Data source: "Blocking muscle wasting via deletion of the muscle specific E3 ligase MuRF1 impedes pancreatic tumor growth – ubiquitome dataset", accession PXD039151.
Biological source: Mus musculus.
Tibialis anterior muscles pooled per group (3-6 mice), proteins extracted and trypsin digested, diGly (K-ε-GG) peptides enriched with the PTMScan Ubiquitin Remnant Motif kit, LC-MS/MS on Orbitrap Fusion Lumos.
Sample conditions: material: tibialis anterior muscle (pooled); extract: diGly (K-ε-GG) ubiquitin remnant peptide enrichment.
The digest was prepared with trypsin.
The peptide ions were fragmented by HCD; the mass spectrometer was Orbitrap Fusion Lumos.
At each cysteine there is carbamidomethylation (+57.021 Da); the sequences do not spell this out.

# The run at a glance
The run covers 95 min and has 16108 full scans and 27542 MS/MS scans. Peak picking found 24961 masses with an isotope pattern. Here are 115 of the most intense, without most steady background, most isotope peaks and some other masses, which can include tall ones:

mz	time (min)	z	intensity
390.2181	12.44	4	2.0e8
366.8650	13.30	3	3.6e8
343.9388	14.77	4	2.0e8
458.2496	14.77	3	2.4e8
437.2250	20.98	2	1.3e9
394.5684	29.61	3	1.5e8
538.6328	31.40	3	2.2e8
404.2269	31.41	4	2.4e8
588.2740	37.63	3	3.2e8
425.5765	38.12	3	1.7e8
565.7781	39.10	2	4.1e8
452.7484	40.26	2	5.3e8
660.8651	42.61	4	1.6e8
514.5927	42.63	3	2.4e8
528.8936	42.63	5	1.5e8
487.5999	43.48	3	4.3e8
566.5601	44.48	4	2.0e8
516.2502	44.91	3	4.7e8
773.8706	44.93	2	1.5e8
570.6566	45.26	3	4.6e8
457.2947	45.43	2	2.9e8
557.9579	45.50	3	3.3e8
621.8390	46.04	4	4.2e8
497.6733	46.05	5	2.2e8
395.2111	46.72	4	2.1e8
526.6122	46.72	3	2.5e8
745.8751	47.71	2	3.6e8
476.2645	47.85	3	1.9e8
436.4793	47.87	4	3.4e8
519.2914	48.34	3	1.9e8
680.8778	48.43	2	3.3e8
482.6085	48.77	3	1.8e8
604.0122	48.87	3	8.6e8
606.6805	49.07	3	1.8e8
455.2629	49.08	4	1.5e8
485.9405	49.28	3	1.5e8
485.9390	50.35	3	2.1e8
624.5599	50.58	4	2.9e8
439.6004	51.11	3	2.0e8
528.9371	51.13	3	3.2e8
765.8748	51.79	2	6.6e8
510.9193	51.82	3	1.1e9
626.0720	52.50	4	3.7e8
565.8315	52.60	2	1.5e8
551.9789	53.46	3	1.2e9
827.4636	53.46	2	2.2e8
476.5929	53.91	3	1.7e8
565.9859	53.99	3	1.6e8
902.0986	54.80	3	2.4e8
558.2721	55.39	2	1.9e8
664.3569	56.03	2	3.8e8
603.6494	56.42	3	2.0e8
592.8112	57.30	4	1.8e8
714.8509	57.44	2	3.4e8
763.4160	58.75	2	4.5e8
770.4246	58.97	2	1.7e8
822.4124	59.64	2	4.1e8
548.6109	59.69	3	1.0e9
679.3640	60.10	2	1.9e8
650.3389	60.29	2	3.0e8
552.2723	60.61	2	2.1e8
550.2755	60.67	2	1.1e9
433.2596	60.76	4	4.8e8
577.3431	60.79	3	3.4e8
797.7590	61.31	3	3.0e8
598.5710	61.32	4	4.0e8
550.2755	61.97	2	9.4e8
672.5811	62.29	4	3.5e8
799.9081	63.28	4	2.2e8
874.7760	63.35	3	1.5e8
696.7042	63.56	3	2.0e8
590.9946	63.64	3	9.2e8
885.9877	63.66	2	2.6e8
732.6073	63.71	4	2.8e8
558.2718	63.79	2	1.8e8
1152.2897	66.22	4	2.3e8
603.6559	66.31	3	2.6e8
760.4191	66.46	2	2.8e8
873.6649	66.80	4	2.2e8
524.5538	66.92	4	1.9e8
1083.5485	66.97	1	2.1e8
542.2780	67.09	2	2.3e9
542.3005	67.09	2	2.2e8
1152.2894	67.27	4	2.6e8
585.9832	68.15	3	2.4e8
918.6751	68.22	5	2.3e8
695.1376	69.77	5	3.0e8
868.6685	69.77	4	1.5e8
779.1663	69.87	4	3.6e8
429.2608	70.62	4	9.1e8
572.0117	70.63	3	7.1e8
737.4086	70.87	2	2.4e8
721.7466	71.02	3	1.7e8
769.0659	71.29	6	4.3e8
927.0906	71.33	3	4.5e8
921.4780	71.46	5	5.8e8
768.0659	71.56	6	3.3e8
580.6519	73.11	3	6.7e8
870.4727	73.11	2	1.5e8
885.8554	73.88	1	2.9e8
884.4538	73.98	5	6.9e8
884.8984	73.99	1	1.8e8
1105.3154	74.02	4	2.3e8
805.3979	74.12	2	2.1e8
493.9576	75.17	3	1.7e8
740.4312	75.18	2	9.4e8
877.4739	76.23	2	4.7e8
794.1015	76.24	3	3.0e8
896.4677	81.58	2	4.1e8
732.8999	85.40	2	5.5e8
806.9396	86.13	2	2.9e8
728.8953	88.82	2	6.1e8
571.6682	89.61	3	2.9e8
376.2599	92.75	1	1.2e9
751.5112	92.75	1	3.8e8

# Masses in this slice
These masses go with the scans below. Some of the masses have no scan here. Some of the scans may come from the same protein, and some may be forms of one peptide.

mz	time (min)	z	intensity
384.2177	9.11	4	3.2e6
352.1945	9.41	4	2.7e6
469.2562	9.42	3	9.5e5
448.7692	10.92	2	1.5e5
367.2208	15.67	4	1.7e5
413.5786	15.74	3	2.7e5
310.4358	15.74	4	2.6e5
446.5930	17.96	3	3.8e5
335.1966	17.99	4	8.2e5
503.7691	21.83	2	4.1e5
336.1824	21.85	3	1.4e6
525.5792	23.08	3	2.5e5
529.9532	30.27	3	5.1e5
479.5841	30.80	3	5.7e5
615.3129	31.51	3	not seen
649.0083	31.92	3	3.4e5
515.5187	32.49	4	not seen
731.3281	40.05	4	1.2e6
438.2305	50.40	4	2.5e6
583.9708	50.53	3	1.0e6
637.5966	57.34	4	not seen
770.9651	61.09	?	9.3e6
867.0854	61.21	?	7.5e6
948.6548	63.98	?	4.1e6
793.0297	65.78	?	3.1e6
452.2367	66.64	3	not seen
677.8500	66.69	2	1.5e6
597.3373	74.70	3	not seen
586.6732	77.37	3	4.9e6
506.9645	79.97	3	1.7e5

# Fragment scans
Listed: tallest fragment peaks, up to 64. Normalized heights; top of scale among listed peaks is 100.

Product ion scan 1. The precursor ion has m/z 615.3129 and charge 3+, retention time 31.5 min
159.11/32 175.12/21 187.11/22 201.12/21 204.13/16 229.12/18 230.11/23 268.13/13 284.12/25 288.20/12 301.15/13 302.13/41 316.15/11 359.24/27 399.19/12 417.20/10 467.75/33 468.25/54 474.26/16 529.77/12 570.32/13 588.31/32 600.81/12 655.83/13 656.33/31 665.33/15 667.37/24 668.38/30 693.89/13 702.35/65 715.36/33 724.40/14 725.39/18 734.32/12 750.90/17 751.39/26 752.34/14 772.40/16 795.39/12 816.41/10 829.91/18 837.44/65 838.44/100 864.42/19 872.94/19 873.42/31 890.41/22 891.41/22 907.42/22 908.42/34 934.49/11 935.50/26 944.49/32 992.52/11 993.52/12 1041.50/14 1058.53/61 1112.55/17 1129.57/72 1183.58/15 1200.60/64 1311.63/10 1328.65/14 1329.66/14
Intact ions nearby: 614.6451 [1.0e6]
Putative peptide: VSDLTQAANK(gg)NNDALR
Confidence in the match: 0.99
Annotation:
- y9, 1129.57
- y6, 702.35
- y10, 1200.60
- y8, 1058.53
- b3, 302.13
- b7, 715.36
- a2, 159.11
- y7, 944.49
- y5, 588.31
- y11-NH3^2, 656.33
- y3, 359.24
- b3-H2O, 284.12
- internal TQ, 230.11
- b2, 187.11
- y1, 175.12
- internal DL-CO, 201.12
- y15^2, 872.94
- y15-NH3^2, 864.42
- internal DL, 229.12
- y9-NH3, 1112.55
- y4, 474.26
- y10-NH3, 1183.58
- y11 13C, 1329.66
- y8-NH3, 1041.50
- y11, 1328.65
- y11-H2O^2, 655.83
- internal TQA, 301.15
- y10^2, 600.81
- y2, 288.20
- y8^2, 529.77
- internal SDL, 316.15
- y11-NH3, 1311.63
- internal SDLT, 417.20

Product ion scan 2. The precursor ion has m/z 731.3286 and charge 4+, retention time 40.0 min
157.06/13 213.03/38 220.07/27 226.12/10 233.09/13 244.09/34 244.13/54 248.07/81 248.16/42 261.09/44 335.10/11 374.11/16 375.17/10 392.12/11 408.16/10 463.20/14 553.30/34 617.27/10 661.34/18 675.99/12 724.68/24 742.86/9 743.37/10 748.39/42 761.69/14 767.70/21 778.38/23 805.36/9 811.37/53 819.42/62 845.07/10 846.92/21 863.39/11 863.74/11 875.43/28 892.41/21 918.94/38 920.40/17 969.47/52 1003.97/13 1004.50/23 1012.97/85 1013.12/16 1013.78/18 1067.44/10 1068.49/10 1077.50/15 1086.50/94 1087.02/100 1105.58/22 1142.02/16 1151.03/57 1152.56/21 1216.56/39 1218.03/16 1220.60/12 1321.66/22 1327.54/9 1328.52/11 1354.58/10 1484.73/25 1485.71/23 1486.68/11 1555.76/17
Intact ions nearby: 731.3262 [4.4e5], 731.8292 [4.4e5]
Putative peptide: SCSGVMEFSTSGHAYTDTGKASGNLETK
Confidence in the match: 0.99
Annotation:
- y21^2, 1086.50
- y20^2, 1012.97
- b2, 248.07
- y8, 819.42
- y22^2, 1151.03
- internal SGV, 244.13
- y23^3, 811.37
- y19^2, 969.47
- internal ME, 261.09
- y2, 248.16
- y7, 748.39
- y23^2, 1216.56
- y18^2, 918.94
- y11^2, 553.30
- y17^2, 875.43
- a2, 220.07
- y14, 1484.73
- y21^3, 724.68
- y15^2, 778.38
- y11, 1105.58
- y13, 1321.66
- y26^3, 892.41
- y16^2, 846.92
- y22^3, 767.70
- y6, 661.34
- y15, 1555.76
- y22-H2O^2, 1142.02
- b4-H2O, 374.11
- y21-H2O^2, 1077.50
- y20-H2O^2, 1003.97
- internal ME-CO, 233.09
- y12, 1220.60
- b4, 392.12
- y25^3, 863.39
- b3, 335.10
- y14^2 13C, 743.37
- internal SGV-H2O, 226.12
- internal MEF, 408.16
- internal SGVM, 375.17
- y14^2, 742.86

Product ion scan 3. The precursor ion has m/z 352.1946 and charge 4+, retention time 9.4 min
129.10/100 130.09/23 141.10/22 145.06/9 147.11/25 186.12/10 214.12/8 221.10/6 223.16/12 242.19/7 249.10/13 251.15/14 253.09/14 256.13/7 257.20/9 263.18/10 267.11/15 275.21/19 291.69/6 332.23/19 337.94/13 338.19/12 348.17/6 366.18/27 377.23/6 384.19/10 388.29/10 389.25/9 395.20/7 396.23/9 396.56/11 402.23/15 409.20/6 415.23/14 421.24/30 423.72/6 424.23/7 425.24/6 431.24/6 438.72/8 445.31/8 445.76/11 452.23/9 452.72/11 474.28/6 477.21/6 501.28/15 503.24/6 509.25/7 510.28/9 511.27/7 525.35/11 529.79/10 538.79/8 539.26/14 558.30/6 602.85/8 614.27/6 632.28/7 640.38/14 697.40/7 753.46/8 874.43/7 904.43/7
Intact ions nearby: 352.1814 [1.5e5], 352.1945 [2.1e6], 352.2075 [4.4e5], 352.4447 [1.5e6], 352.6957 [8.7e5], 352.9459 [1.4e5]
Putative peptide: SGK(gg)EHIDHIKK
Confidence in the match: 0.99
Annotation:
- y1-H2O, 129.10
- y9^3, 421.24
- internal HID, 366.18
- y1, 147.11
- y1-NH3, 130.09
- y2, 275.21
- y8-H2O^2, 501.28
- y5, 640.38
- y7^2, 445.76
- y4, 525.35
- y4^2, 263.18
- y3, 388.29
- b2, 145.06
- y8^2, 510.28
- y2-H2O, 257.20
- y6, 753.46
- b6^3, 256.13
- internal HIDH, 503.24
- y6^2, 377.23

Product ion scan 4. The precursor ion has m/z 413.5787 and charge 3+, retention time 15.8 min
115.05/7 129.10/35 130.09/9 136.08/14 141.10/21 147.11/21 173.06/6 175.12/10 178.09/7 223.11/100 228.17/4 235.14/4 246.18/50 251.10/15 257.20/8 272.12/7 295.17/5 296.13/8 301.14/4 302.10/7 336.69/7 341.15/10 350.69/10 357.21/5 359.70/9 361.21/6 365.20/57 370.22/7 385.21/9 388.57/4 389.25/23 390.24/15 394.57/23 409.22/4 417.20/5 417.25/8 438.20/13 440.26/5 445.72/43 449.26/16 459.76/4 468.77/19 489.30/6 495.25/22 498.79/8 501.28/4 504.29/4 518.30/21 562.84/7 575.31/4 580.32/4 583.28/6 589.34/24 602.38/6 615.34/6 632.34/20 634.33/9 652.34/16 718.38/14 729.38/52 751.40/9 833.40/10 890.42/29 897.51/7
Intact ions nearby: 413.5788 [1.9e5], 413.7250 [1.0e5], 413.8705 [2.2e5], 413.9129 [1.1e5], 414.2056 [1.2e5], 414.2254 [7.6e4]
Putative peptide: K(gg)VSAHIKDVK
Confidence in the match: 0.99
Annotation:
- y2, 246.18
- y1-H2O, 129.10
- y1, 147.11
- y8^2, 449.26
- y1-NH3, 130.09
- y9^2, 498.79
- y6^2, 370.22
- y8, 897.51
- y4, 489.30
- y5, 602.38
- y3, 361.21
- y8-H2O^2, 440.26
- y2-H2O, 228.17

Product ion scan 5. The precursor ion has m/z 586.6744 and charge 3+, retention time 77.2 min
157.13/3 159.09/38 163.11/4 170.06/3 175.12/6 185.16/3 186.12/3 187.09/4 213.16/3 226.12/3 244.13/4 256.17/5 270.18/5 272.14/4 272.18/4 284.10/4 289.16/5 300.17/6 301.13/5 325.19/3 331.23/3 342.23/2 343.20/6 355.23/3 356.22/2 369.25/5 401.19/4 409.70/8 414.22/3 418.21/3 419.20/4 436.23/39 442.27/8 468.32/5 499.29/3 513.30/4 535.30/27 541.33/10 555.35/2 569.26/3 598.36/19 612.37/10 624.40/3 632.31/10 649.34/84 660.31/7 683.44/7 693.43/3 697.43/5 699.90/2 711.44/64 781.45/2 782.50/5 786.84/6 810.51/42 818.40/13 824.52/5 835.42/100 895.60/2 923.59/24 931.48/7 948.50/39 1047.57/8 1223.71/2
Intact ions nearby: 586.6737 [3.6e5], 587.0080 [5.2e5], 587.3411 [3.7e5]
Putative peptide: DKVVVGIVLWNVFNR
Confidence in the match: 0.99
Annotation:
- y6, 835.42
- y5, 649.34
- b7, 711.44
- b8, 810.51
- y7, 948.50
- y3, 436.23
- immonium W, 159.09
- y4, 535.30
- b9, 923.59
- b6, 598.36
- y6-NH3, 818.40
- b11^2, 612.37
- b5, 541.33
- y5-NH3, 632.31
- b4, 442.27
- y8, 1047.57
- y6-NH3^2, 409.70
- y7-NH3, 931.48
- a7, 683.44
- y1, 175.12
- b3, 343.20
- internal LW, 300.17
- internal WN, 301.13
- y2, 289.16
- internal VVG, 256.17
- internal VVGI, 369.25
- internal VGI, 270.18
- y3-NH3, 419.20
- b2, 244.13
- y2-NH3, 272.14
- internal LW-CO, 272.18
- b2-H2O, 226.12
- internal IV-CO, 185.16
- y6^2, 418.21
- internal LWN, 414.22
- internal VVVG, 355.23
- internal IV, 213.16
- b7-H2O, 693.43
- b3-H2O, 325.19
- b7^2, 356.22
- b11, 1223.71
- y12-NH3^2, 699.90

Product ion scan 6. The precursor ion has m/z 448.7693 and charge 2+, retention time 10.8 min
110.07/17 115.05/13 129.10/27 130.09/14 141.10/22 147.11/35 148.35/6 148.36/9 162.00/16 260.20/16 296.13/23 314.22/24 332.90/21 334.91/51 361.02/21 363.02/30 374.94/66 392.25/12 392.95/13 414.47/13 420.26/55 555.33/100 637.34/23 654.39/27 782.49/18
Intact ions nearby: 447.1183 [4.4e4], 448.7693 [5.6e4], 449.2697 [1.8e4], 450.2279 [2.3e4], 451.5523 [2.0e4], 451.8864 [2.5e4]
Against scan 4, the neutral mass is about 342.19 Da lighter. The peaks in common include that scan's y1. Shifted by that mass: that scan's y5 to 260.20 (y2 here), y8 to 555.33 (y5 here).
Putative peptide: K(gg)VSAHIK
Confidence in the match: 0.98
Annotation:
- y5, 555.33
- y1, 147.11
- y1-H2O, 129.10
- y6, 654.39
- a2, 314.22
- internal SAH, 296.13
- b5, 637.34
- immonium H, 110.07
- y2, 260.20
- y1-NH3, 130.09

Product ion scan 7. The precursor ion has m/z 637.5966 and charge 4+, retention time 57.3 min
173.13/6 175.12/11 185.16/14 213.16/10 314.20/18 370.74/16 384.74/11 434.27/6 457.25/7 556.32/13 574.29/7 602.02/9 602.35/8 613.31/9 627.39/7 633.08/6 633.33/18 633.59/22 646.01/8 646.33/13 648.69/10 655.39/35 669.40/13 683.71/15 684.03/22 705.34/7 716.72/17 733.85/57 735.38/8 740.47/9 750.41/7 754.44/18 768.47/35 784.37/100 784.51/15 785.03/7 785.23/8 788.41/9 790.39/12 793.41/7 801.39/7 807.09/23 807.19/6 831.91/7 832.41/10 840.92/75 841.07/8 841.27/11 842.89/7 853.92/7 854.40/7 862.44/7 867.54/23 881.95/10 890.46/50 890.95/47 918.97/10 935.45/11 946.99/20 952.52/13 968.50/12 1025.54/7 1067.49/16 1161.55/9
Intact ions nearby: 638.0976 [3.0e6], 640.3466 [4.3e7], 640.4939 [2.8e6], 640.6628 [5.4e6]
Putative peptide: DGRKVVVLMDLEVM(ox)KSAEDVGLK
Confidence in the match: 0.40
Also possible: DGRKVVVLM(ox)DLEVMKSAEDVGLK - 0.20
Annotation for the first candidate:
- y15^2, 840.92
- b6, 655.39
- b8, 867.54
- p-NH3^4 13C, 633.59
- y17^2, 946.99
- p-NH3^4, 633.33
- b7, 754.44
- b5, 556.32
- y15-NH3^2, 832.41
- y15-H2O^2, 831.91
- a6, 627.39
- y8-NH3, 801.39
- b4, 457.25
- p-H2O^4, 633.08
- b8^2, 434.27

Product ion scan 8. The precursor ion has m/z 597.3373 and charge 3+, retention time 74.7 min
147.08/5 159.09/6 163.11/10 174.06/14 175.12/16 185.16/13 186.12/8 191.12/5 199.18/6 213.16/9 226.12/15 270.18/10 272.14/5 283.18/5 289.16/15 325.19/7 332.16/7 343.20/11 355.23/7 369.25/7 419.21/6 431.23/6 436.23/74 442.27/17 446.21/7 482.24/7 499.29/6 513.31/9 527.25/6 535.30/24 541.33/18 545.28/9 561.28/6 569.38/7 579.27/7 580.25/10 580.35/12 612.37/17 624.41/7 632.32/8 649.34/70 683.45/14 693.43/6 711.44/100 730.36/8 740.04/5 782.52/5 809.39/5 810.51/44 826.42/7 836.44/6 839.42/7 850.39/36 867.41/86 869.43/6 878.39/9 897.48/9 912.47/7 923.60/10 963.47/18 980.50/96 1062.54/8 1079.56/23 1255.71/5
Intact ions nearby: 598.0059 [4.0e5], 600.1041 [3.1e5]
Against scan 5, this peptide measures about 31.99 Da heavier. Shared peaks include scan 5's b7, b8, b9, y1, y2, y3, y4 and y5. Shifted by that mass: scan 5's b11 to 1255.71, y6 to 867.41, y7 to 980.50, y8 to 1079.56.
Putative peptide: DKVVVGIVLW(diox)NVFNR
Confidence in the match: 0.90
Annotation:
- b7, 711.44
- y7, 980.50
- y6, 867.41
- y3, 436.23
- y5, 649.34
- b8, 810.51
- y6-NH3, 850.39
- y4, 535.30
- y8, 1079.56
- y7-NH3, 963.47
- b5, 541.33
- b4, 442.27
- y1, 175.12
- b2-H2O, 226.12
- y2, 289.16
- a7, 683.45
- internal IV-CO, 185.16
- b6-H2O, 580.35
- b3, 343.20
- internal VGI, 270.18
- b9, 923.60
- internal IV, 213.16
- y5-NH3, 632.32
- y8-NH3, 1062.54
- internal LW(diox), 332.16
- b3-H2O, 325.19
- y7-NH3^2, 482.24
- internal VVGI, 369.25
- internal VVVG, 355.23
- b7-H2O, 693.43
- y3-NH3, 419.21
- internal VLW(diox), 431.23
- immonium W, 159.09
- y2-NH3, 272.14
- a8, 782.52
- b11, 1255.71

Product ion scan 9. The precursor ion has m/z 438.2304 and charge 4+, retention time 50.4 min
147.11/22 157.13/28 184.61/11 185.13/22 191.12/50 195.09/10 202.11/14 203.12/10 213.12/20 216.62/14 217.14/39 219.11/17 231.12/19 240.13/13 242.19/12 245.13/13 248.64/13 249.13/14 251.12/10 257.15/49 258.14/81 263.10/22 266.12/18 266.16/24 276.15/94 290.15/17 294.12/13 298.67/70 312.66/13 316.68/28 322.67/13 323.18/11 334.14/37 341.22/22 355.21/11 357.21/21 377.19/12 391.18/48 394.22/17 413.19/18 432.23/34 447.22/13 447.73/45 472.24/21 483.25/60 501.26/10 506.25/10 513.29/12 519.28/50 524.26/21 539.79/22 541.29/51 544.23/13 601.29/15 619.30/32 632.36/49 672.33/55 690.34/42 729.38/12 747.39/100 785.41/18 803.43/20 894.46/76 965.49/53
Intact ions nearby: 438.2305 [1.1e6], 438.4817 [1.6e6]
Putative peptide: KHGAFMLAFDLKDEK
Confidence in the match: 0.99
Annotation:
- y6, 747.39
- y2, 276.15
- y2-H2O, 258.14
- y7, 894.46
- y8^2, 483.25
- b6, 672.33
- y8, 965.49
- b5, 541.29
- internal AF-CO, 191.12
- y4, 519.28
- y5, 632.36
- y3, 391.18
- y7^2, 447.73
- internal ML-CO, 217.14
- internal AFD, 334.14
- internal LA-CO, 157.13
- y5^2, 316.68
- b2, 266.16
- internal FD, 263.10
- y9^2, 539.79
- internal LA, 185.13
- y1, 147.11
- internal DLK, 357.21
- internal DLKD, 472.24
- b5-NH3, 524.26
- internal HGA, 266.12
- internal HGAF, 413.19
- b7, 785.41
- internal AF, 219.11
- b4, 394.22
- b2-NH3, 249.13
- internal ML, 245.13
- internal LAFD, 447.22
- a5, 513.29
- y6-H2O, 729.38
- b4-NH3, 377.19
- internal LK, 242.19
- y4-H2O, 501.26
- internal HG, 195.09

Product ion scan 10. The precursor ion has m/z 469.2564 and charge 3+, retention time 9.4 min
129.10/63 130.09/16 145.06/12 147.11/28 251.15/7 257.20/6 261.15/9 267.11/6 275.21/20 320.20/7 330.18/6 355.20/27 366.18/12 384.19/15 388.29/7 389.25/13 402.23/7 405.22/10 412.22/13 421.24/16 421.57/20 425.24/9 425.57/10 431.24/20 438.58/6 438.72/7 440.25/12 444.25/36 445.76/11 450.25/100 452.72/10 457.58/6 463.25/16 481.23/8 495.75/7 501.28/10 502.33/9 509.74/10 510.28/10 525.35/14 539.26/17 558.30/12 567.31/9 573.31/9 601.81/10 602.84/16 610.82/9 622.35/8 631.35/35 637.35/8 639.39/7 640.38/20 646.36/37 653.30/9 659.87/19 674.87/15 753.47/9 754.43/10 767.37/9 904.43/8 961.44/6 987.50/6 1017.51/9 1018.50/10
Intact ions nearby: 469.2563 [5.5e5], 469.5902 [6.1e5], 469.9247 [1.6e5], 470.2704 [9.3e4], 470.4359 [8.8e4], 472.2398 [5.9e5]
The same neutral mass as scan 3, in a different charge state and at about the same time. The peaks in common include scan 3's y2, y3, y4, y5, y6, y7^2, y8^2 and y9^3.
Putative peptide: SGK(gg)EHIDHIKK
Confidence in the match: 0.80
Also possible: SGKEHIDHIK(gg)K - 0.15
Annotation for the first candidate:
- y1-H2O, 129.10
- y9^2, 631.35
- y1, 147.11
- y2, 275.21
- y5, 640.38
- y9^3 13C, 421.57
- y10^2, 659.87
- y9^3, 421.24
- p-H2O^3, 463.25
- y1-NH3, 130.09
- y4, 525.35
- b2, 145.06
- internal HID, 366.18
- y10^3, 440.25
- y7^2, 445.76
- y8^2, 510.28
- b8^2, 509.74
- y8-H2O^2, 501.28
- y6, 753.47
- b5, 653.30
- y9-H2O^2, 622.35
- y3, 388.29
- y2-H2O, 257.20

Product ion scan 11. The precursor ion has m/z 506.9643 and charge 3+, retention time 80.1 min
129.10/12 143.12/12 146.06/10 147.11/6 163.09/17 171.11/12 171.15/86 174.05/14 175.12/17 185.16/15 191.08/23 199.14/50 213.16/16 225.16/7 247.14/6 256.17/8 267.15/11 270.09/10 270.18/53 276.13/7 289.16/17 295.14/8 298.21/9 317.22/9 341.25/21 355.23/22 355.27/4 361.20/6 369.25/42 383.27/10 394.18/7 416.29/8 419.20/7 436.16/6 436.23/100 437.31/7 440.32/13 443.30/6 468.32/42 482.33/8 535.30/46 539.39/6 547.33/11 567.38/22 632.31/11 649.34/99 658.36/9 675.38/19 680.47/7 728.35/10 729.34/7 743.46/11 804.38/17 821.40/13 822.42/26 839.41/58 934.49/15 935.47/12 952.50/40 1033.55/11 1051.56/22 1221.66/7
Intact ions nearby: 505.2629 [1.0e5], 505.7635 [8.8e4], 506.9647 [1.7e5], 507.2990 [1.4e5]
Relative to scan 5, the neutral mass is about 239.13 Da lighter. Recurring here: that scan's y1, y2, y3, y4 and y5.
Putative peptide: VVVGIVLW(kyn)NVFNR
Confidence in the match: 0.90
Annotation:
- y3, 436.23
- y5, 649.34
- a2, 171.15
- y6, 839.41
- internal VGI, 270.18
- b2, 199.14
- y4, 535.30
- internal VVGI, 369.25
- b5, 468.32
- y7, 952.50
- b4, 355.23
- b6, 567.38
- y8, 1051.56
- y1, 175.12
- y2, 289.16
- internal IV, 213.16
- internal IV-CO, 185.16
- a5, 440.32
- y7-NH3, 935.47
- internal GI-CO, 143.12
- internal GI, 171.11
- y5-NH3, 632.31
- internal GIVL, 383.27
- b3, 298.21
- internal VVG, 256.17
- b7, 680.47
- y10, 1221.66
- y3-NH3, 419.20
- internal VF, 247.14
- a6, 539.39

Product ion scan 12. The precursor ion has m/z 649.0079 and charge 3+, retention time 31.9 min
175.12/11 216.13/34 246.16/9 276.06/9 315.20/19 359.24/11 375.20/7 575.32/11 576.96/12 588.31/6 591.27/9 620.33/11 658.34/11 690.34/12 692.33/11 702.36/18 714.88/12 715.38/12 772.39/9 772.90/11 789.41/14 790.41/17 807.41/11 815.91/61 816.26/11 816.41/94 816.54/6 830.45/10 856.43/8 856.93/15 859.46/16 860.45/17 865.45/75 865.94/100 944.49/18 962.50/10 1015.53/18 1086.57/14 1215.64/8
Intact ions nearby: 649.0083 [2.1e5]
Relative to scan 1, the neutral mass is about 101.08 Da heavier. Shared peaks include that scan's y1, y3, y5 and y6.
Putative peptide: SKVSDLTQAANKNNDALR
Confidence in the match: 0.99
Annotation:
- y16^2 13C, 865.94
- y15^2 13C, 816.41
- y16^2, 865.45
- y15^2, 815.91
- b2, 216.13
- b3, 315.20
- y6, 702.36
- y8, 944.49
- y9, 1015.53
- b8, 859.46
- y16-NH3^2, 856.93
- y10, 1086.57
- y13^2 13C, 715.38
- y13^2, 714.88
- y3, 359.24
- y1, 175.12
- y15-NH3^2, 807.41
- y12^2, 658.34
- y7, 830.45
- y14^2, 772.39
- y16-H2O^2, 856.43
- y5, 588.31
Probably co-isolated: SSCTAVVDVSDR (2+, m/z 648.30): y5 591.27, y6 690.34, y7 789.41, y8 860.45

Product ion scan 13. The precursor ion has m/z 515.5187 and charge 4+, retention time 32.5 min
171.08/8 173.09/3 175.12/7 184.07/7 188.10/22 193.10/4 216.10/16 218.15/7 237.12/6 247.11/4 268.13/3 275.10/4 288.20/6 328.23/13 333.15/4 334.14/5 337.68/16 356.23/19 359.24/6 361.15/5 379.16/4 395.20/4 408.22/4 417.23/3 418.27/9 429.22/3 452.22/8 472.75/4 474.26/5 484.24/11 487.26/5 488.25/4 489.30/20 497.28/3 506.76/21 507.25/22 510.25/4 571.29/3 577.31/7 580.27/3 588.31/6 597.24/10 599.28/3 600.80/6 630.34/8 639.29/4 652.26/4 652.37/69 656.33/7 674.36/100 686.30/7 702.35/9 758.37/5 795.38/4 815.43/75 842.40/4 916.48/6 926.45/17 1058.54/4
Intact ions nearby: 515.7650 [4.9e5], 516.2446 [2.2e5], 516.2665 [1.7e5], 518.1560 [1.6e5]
Relative to scan 12, the neutral mass is about 114.04 Da heavier. Recurring here: that scan's y1, y3, y5 and y6. Shifted by that mass: that scan's y8 to 1058.54.
Putative peptide: SKVSDLTQAANK(gg)NNDALR
Confidence in the match: 0.90
Annotation:
- y6, 702.35
- b6, 630.34
- y11-NH3^2, 656.33
- y1, 175.12
- y10^2, 600.80
- y3, 359.24
- y2, 288.20
- y5, 588.31
- y4, 474.26
- y8, 1058.54
- b15-NH3^2, 842.40
- y7^2, 472.75
- y5-NH3, 571.29
Probably co-isolated: NTYYASIAK (2+, m/z 515.77): b2 216.10, y2 218.15, b3 379.16, y4 418.27, y5 489.30, y6 652.37, y7 815.43, y8 916.48

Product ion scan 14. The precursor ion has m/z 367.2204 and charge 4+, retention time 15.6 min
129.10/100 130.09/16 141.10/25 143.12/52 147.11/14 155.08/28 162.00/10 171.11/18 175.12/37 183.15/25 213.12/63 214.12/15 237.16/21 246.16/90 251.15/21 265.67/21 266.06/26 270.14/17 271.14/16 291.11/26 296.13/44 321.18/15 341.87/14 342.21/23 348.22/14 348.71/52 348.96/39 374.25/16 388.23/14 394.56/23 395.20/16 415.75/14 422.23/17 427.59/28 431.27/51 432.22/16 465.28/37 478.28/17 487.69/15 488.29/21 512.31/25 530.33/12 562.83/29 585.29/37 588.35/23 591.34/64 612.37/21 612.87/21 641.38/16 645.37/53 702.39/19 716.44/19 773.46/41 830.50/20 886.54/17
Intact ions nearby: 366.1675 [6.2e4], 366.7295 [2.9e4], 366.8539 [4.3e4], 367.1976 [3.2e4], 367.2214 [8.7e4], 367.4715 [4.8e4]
Against scan 4, this peptide measures about 227.14 Da heavier. Shifted by that mass, divided by the ion's charge: that scan's y1 to 374.25 (y3 here), y3 to 588.35 (y5 here), y4 to 716.44 (y6 here), y8^2 to 562.83 (y10^2 here), y9^2 to 612.37 (y11^2 here).
Putative peptide: K(gg)VSAHIKDVKAR
Confidence in the match: 0.65
Also possible: KVSAHIK(gg)DVKAR - 0.20; KVSAHIKDVK(gg)AR - 0.10
Annotation for the first candidate:
- y2, 246.16
- y1, 175.12
- y10^2, 562.83
- y5, 588.35
- b2, 342.21
- y11^2 13C, 612.87
- y4^2, 237.16
- y11^2, 612.37
- y6, 716.44
- y3, 374.25

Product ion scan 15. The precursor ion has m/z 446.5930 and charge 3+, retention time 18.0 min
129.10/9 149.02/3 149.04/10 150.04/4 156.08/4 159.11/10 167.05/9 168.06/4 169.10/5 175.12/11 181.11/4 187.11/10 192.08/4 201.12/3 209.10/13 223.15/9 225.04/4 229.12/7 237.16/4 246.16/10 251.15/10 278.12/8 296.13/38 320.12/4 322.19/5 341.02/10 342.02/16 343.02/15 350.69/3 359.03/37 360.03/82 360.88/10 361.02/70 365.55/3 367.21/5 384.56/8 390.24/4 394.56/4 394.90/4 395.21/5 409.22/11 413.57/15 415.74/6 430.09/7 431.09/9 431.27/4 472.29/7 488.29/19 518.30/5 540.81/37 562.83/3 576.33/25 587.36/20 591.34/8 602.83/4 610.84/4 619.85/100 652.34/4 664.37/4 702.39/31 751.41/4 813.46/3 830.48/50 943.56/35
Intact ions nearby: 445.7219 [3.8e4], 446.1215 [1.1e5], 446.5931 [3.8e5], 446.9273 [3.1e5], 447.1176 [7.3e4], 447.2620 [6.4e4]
Putative peptide: VSAHIKDVK(gg)AR
Confidence in the match: 0.99
Annotation:
- y10^2, 619.85
- y6, 830.48
- internal SAH, 296.13
- y8^2, 540.81
- y7, 943.56
- y5, 702.39
- y9^2, 576.33
- y4, 587.36
- y3, 488.29
- y10^3, 413.57
- internal AH, 209.10
- internal SAHI, 409.22
- y1, 175.12
- a2, 159.11
- b2, 187.11
- y8^3, 360.88
- y2, 246.16
- internal HI, 251.15
- internal HI-CO, 223.15
- y9^3, 384.56
- internal SAH-H2O, 278.12
- y7^2, 472.29
- y6^2, 415.74
- b2-H2O, 169.10
- internal AHI, 322.19
- b4, 395.21
- a4, 367.21
- y10-H2O^2, 610.84
- internal AH-CO, 181.11
- b7, 751.41
- y6-NH3, 813.46

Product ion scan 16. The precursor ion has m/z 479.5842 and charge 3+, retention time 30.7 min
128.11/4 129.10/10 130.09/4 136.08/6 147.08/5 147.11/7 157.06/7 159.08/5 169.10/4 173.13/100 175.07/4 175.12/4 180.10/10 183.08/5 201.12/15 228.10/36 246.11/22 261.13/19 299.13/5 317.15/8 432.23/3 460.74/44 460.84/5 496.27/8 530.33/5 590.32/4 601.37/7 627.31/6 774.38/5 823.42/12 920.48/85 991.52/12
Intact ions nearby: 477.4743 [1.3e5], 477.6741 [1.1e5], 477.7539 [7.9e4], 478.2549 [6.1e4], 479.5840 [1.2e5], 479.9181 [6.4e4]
Putative peptide: SISSAAPSK(gg)EAFK
Confidence in the match: 0.90
Annotation:
- a2, 173.13
- y7, 920.48
- y7^2, 460.74
- internal SSA-H2O, 228.10
- internal SSA, 246.11
- b2, 201.12
- y6, 823.42
- y8, 991.52
- y1-H2O, 129.10
- internal SSAA, 317.15
- y8^2, 496.27
- y1, 147.11
- internal SS-H2O, 157.06
- internal PSK(gg)EA, 627.31
- internal PSK(gg)EAF, 774.38
- internal SS-CO, 147.08
- internal SA, 159.08
- internal SS, 175.07
- internal AP, 169.10
- y1-NH3, 130.09

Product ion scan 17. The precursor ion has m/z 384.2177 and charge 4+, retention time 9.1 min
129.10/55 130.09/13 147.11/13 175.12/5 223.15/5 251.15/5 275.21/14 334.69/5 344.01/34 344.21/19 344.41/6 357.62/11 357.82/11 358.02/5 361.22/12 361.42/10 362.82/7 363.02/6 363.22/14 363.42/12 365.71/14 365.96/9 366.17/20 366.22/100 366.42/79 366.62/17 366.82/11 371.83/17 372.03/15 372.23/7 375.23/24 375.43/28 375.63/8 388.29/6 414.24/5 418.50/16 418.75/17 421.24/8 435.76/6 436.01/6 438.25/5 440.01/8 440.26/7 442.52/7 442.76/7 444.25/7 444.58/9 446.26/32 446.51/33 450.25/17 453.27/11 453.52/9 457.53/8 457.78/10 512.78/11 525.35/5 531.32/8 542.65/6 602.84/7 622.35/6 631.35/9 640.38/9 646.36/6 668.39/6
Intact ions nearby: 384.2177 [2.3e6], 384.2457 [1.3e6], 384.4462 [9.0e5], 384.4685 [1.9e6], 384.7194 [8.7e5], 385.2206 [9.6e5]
Compared with scan 3, this peptide measures about 128.09 Da heavier. Shared peaks include that scan's y1, y2, y3, y4 and y5.
Putative peptide: K(gg)SGKEHIDHIKK
Confidence in the match: 0.70
Also possible: KSGK(gg)EHIDHIKK - 0.20
Annotation for the first candidate:
- y1-H2O, 129.10
- y2, 275.21
- y1-NH3, 130.09
- y1, 147.11
- y5, 640.38
- y10^2, 602.84
- y11^2, 646.36
- y3, 388.29
- y4, 525.35

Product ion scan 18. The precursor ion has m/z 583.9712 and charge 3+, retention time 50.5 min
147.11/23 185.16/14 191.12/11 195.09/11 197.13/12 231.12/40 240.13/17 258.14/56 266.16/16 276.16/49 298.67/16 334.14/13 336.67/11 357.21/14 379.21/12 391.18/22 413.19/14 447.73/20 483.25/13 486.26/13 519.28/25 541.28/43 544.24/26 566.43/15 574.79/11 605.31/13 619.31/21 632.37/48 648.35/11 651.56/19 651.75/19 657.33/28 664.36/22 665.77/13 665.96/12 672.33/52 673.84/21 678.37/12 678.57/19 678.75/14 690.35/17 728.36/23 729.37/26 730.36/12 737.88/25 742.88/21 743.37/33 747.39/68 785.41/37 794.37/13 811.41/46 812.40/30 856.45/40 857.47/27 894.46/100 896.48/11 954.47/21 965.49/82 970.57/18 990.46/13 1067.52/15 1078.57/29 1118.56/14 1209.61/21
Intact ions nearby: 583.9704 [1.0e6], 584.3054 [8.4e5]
The same neutral mass as scan 9, in a different charge state and at about the same time. The peaks in common include scan 9's y3, y4, y5, y6, y7, y7^2, y8 and y8^2.
Putative peptide: KHGAFMLAFDLKDEK
Confidence in the match: 0.99
Annotation:
- y7, 894.46
- y8, 965.49
- y6, 747.39
- y2-H2O, 258.14
- b6, 672.33
- y2, 276.16
- y5, 632.37
- y14^2, 811.41
- y14^3, 541.28
- b8, 856.45
- b7, 785.41
- y9, 1078.57
- y6-H2O, 729.37
- b13^2, 737.88
- y4, 519.28
- y1, 147.11
- y3, 391.18
- y10, 1209.61
- y13^2, 742.88
- y7^2, 447.73
- b2, 266.16
- internal DLK, 357.21
- internal HGAF, 413.19
- b10, 1118.56
- y8^2, 483.25
- internal AFD, 334.14
- y10^2, 605.31
- y6-NH3, 730.36
- b6^2, 336.67
- internal HG, 195.09

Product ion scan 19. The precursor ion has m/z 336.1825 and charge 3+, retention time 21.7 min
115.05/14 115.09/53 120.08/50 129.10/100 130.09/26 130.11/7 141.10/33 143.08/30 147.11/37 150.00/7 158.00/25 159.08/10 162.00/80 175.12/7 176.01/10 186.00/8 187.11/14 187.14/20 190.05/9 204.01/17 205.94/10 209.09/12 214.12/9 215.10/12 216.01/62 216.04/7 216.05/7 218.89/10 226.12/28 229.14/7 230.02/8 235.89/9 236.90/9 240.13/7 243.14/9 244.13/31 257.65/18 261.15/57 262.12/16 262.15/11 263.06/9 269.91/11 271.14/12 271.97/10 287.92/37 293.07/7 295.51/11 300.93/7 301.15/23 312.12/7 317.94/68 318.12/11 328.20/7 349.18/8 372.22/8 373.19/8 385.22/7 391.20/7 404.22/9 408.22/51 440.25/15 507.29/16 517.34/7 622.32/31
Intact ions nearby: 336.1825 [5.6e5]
Putative peptide: AAK(gg)DVFNK
Confidence in the match: 0.99
Annotation:
- y1-H2O, 129.10
- y2, 261.15
- a2, 115.09
- y3, 408.22
- immonium F, 120.08
- y1, 147.11
- y5, 622.32
- y2-NH3, 244.13
- b2, 143.08
- y1-NH3, 130.09
- y4, 507.29
- y2-H2O, 243.14
- y3-NH3, 391.20
- b3, 385.22

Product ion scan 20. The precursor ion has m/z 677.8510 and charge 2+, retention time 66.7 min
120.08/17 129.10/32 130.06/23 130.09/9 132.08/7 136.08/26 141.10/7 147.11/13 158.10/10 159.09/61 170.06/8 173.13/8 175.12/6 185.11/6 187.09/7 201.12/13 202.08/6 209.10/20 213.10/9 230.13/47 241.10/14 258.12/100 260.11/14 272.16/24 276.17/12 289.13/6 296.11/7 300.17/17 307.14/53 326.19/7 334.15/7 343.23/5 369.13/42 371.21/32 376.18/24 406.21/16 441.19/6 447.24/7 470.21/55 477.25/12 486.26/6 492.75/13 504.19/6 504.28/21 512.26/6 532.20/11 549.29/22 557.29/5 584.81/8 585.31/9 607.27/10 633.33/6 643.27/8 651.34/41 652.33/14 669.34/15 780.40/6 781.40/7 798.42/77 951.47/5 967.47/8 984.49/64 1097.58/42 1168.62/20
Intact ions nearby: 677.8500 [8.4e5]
Putative peptide: WALWFFKNDK
Confidence in the match: 0.99
Annotation:
- b2, 258.12
- y6, 798.42
- y7, 984.49
- immonium W, 159.09
- a2, 230.13
- y8, 1097.58
- y5, 651.34
- b3, 371.21
- y1-H2O, 129.10
- y3, 376.18
- y8^2, 549.29
- y4, 504.28
- y9, 1168.62
- internal LW, 300.17
- immonium F, 120.08
- p-NH3^2, 669.34
- y1, 147.11
- y7^2, 492.75
- internal FK, 276.17
- y9^2 13C, 585.31
- y1-NH3, 130.09
- y9^2, 584.81
- y7-NH3, 967.47
- internal WF, 334.15
- internal LWF, 447.24
- y6-H2O, 780.40
- y4-H2O, 486.26
- y5-H2O, 633.33
- b4, 557.29

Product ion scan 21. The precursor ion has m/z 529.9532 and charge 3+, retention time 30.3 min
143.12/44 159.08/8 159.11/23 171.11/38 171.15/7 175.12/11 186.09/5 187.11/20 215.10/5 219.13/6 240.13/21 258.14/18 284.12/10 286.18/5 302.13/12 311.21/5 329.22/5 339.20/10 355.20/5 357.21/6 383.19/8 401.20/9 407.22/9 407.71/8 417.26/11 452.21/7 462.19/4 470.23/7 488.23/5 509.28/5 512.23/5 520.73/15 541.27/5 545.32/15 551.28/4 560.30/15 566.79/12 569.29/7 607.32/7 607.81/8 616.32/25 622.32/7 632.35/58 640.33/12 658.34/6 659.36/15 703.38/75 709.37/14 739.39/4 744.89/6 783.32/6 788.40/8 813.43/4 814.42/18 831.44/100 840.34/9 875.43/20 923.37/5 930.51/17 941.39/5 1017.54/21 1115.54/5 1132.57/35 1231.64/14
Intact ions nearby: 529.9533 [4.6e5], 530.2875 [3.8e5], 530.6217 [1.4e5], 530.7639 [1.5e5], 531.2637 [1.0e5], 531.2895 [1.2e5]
Putative peptide: VASVVDSVQASQK(gg)R
Confidence in the match: 0.99
Annotation:
- y6, 831.44
- y5, 703.38
- y4, 632.35
- a2, 143.12
- b2, 171.11
- y9, 1132.57
- y10^2, 616.32
- internal SV-CO, 159.11
- b3-H2O, 240.13
- y8, 1017.54
- internal SV, 187.11
- y6-NH3, 814.42
- b3, 258.14
- y7, 930.51
- y3, 545.32
- y12^2, 709.37
- y10, 1231.64
- b7-H2O, 640.33
- internal VDS, 302.13
- y9^2, 566.79
- y1, 175.12
- y2, 417.26
- internal VDS-H2O, 284.12
- b4-H2O, 339.20
- internal SVVD, 401.20
- y6-H2O^2, 407.22
- y6-NH3^2, 407.71
- internal AS, 159.08
- y10-NH3^2, 607.81
- y10-H2O^2, 607.32
- b4, 357.21
- y13^2, 744.89
- b7, 658.34
- internal SVV, 286.18
- a4, 329.22
- y8^2, 509.28
- internal VD, 215.10
- y9-NH3, 1115.54
- b8-H2O, 739.39
- y6-H2O, 813.43
Probably co-isolated: ANSEVAQWR (2+, m/z 530.76): b2 186.09, y4 560.30, y5 659.36, y6 788.40, y7 875.43

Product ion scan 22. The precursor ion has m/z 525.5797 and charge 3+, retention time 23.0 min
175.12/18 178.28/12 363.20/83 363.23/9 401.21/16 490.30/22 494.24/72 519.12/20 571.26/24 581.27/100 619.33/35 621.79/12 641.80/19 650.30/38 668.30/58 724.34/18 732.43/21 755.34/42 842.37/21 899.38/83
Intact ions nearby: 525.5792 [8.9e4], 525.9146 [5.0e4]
Putative peptide: AGFGTK(gg)GSSSSMTSR
Confidence in the match: 0.99
Annotation:
- y5, 581.27
- y9, 899.38
- y3, 363.20
- y4, 494.24
- y6, 668.30
- y7, 755.34
- y12^2, 650.30
- y10^2, 571.26
- y8, 842.37
- y1, 175.12
- internal GTK(gg), 401.21
- y11^2, 621.79

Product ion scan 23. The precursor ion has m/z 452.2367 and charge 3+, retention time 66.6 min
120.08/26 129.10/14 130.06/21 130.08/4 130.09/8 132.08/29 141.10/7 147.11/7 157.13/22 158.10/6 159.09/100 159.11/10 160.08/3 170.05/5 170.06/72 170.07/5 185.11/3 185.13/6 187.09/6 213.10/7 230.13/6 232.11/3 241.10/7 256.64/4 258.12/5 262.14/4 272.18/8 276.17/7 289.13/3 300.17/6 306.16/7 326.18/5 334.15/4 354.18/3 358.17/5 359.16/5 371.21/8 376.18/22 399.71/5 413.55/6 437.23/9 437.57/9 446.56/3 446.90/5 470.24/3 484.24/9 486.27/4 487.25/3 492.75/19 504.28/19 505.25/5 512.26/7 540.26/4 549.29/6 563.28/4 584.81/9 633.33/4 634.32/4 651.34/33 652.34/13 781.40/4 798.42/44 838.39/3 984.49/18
Same neutral mass as scan 20, at another charge and at about the same time. The peaks in common include that scan's y3, y4, y5, y6, y7, y7^2, y8^2 and y9^2.
Putative peptide: WALWFFKNDK
Confidence in the match: 0.99
Annotation:
- immonium W, 159.09
- y6, 798.42
- y5, 651.34
- immonium F, 120.08
- y3, 376.18
- internal AL-CO, 157.13
- y7^2, 492.75
- y4, 504.28
- y7, 984.49
- y1-H2O, 129.10
- y9^2, 584.81
- y7-NH3^2, 484.24
- y1-NH3, 130.09
- b3, 371.21
- internal LW-CO, 272.18
- internal FK, 276.17
- y1, 147.11
- internal WF-CO, 306.16
- a2, 230.13
- y8^2, 549.29
- internal LW, 300.17
- internal AL, 185.13
- b2, 258.12
- y6^2, 399.71
- p-NH3^3 13C, 446.90
- y3-H2O, 358.17
- y3-NH3, 359.16
- y2, 262.14
- internal WF, 334.15
- y5-NH3, 634.32
- y5-H2O, 633.33
- y4-H2O, 486.27
- p-NH3^3, 446.56
- y4-NH3, 487.25

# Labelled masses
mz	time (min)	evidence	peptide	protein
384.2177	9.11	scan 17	K(gg)SGKEHIDHIKK (site uncertain)	Cavin4
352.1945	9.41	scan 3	SGK(gg)EHIDHIKK	Cavin4
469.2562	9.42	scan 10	SGK(gg)EHIDHIKK (site uncertain)	Cavin4
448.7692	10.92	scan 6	K(gg)VSAHIK	Cavin4
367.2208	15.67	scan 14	K(gg)VSAHIKDVKAR (site uncertain)	Cavin4
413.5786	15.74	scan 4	K(gg)VSAHIKDVK	Cavin4
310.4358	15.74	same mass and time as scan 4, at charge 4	K(gg)VSAHIKDVK	Cavin4
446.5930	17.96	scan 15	VSAHIKDVK(gg)AR	Cavin4
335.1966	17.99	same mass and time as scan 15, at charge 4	VSAHIKDVK(gg)AR	Cavin4
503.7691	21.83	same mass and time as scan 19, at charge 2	AAK(gg)DVFNK	Vdac3
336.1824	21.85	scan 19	AAK(gg)DVFNK	Vdac3
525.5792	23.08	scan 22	AGFGTK(gg)GSSSSMTSR	Des
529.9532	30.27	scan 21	VASVVDSVQASQK(gg)R	Cavin4
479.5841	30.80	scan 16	SISSAAPSK(gg)EAFK	Cavin4
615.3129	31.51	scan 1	VSDLTQAANK(gg)NNDALR	Des
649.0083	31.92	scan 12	SKVSDLTQAANKNNDALR	Des
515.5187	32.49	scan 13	SKVSDLTQAANK(gg)NNDALR	Des
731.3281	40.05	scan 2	SCSGVMEFSTSGHAYTDTGKASGNLETK	a variant or close relative of Vdac3
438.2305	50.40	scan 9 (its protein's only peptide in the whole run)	KHGAFMLAFDLKDEK	Orm1 (rests on one peptide)
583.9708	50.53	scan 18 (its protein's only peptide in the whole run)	KHGAFMLAFDLKDEK	Orm1 (rests on one peptide)
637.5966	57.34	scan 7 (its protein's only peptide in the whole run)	DGRKVVVLMDLEVM(ox)KSAEDVGLK (only a guess)	Rpa1, if the peptide is right (rests on one peptide)
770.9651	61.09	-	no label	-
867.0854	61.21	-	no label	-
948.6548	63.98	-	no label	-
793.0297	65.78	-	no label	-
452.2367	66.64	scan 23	WALWFFKNDK	Eif4e
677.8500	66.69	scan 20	WALWFFKNDK	Eif4e
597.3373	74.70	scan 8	DKVVVGIVLW(diox)NVFNR	Aifm1
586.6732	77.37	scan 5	DKVVVGIVLWNVFNR	Aifm1
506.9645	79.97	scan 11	VVVGIVLW(kyn)NVFNR	Aifm1

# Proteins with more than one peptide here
- Scans 1, 12, 13 and 22: 3 peptides of Desmin (Des, P31001). These scans cover residues 38-52 and 297-314 of its 469 residues.
- Scans 2 and 19: 2 peptides of Non-selective voltage-gated ion channel VDAC3 (Vdac3, Q60931) or of its close relatives.
- Scans 3, 4, 6, 10, 14, 15, 16, 17 and 21: 8 peptides of Caveolae-associated protein 4 (Cavin4, A2AMM0). These scans cover residues 40-53, 95-106, 188-199 and 257-269 of its 362 residues.
- Scans 5, 8 and 11: 2 peptides of Apoptosis-inducing factor 1, mitochondrial (Aifm1, Q9Z0X1). These scans cover residues 569-583 of its 612 residues.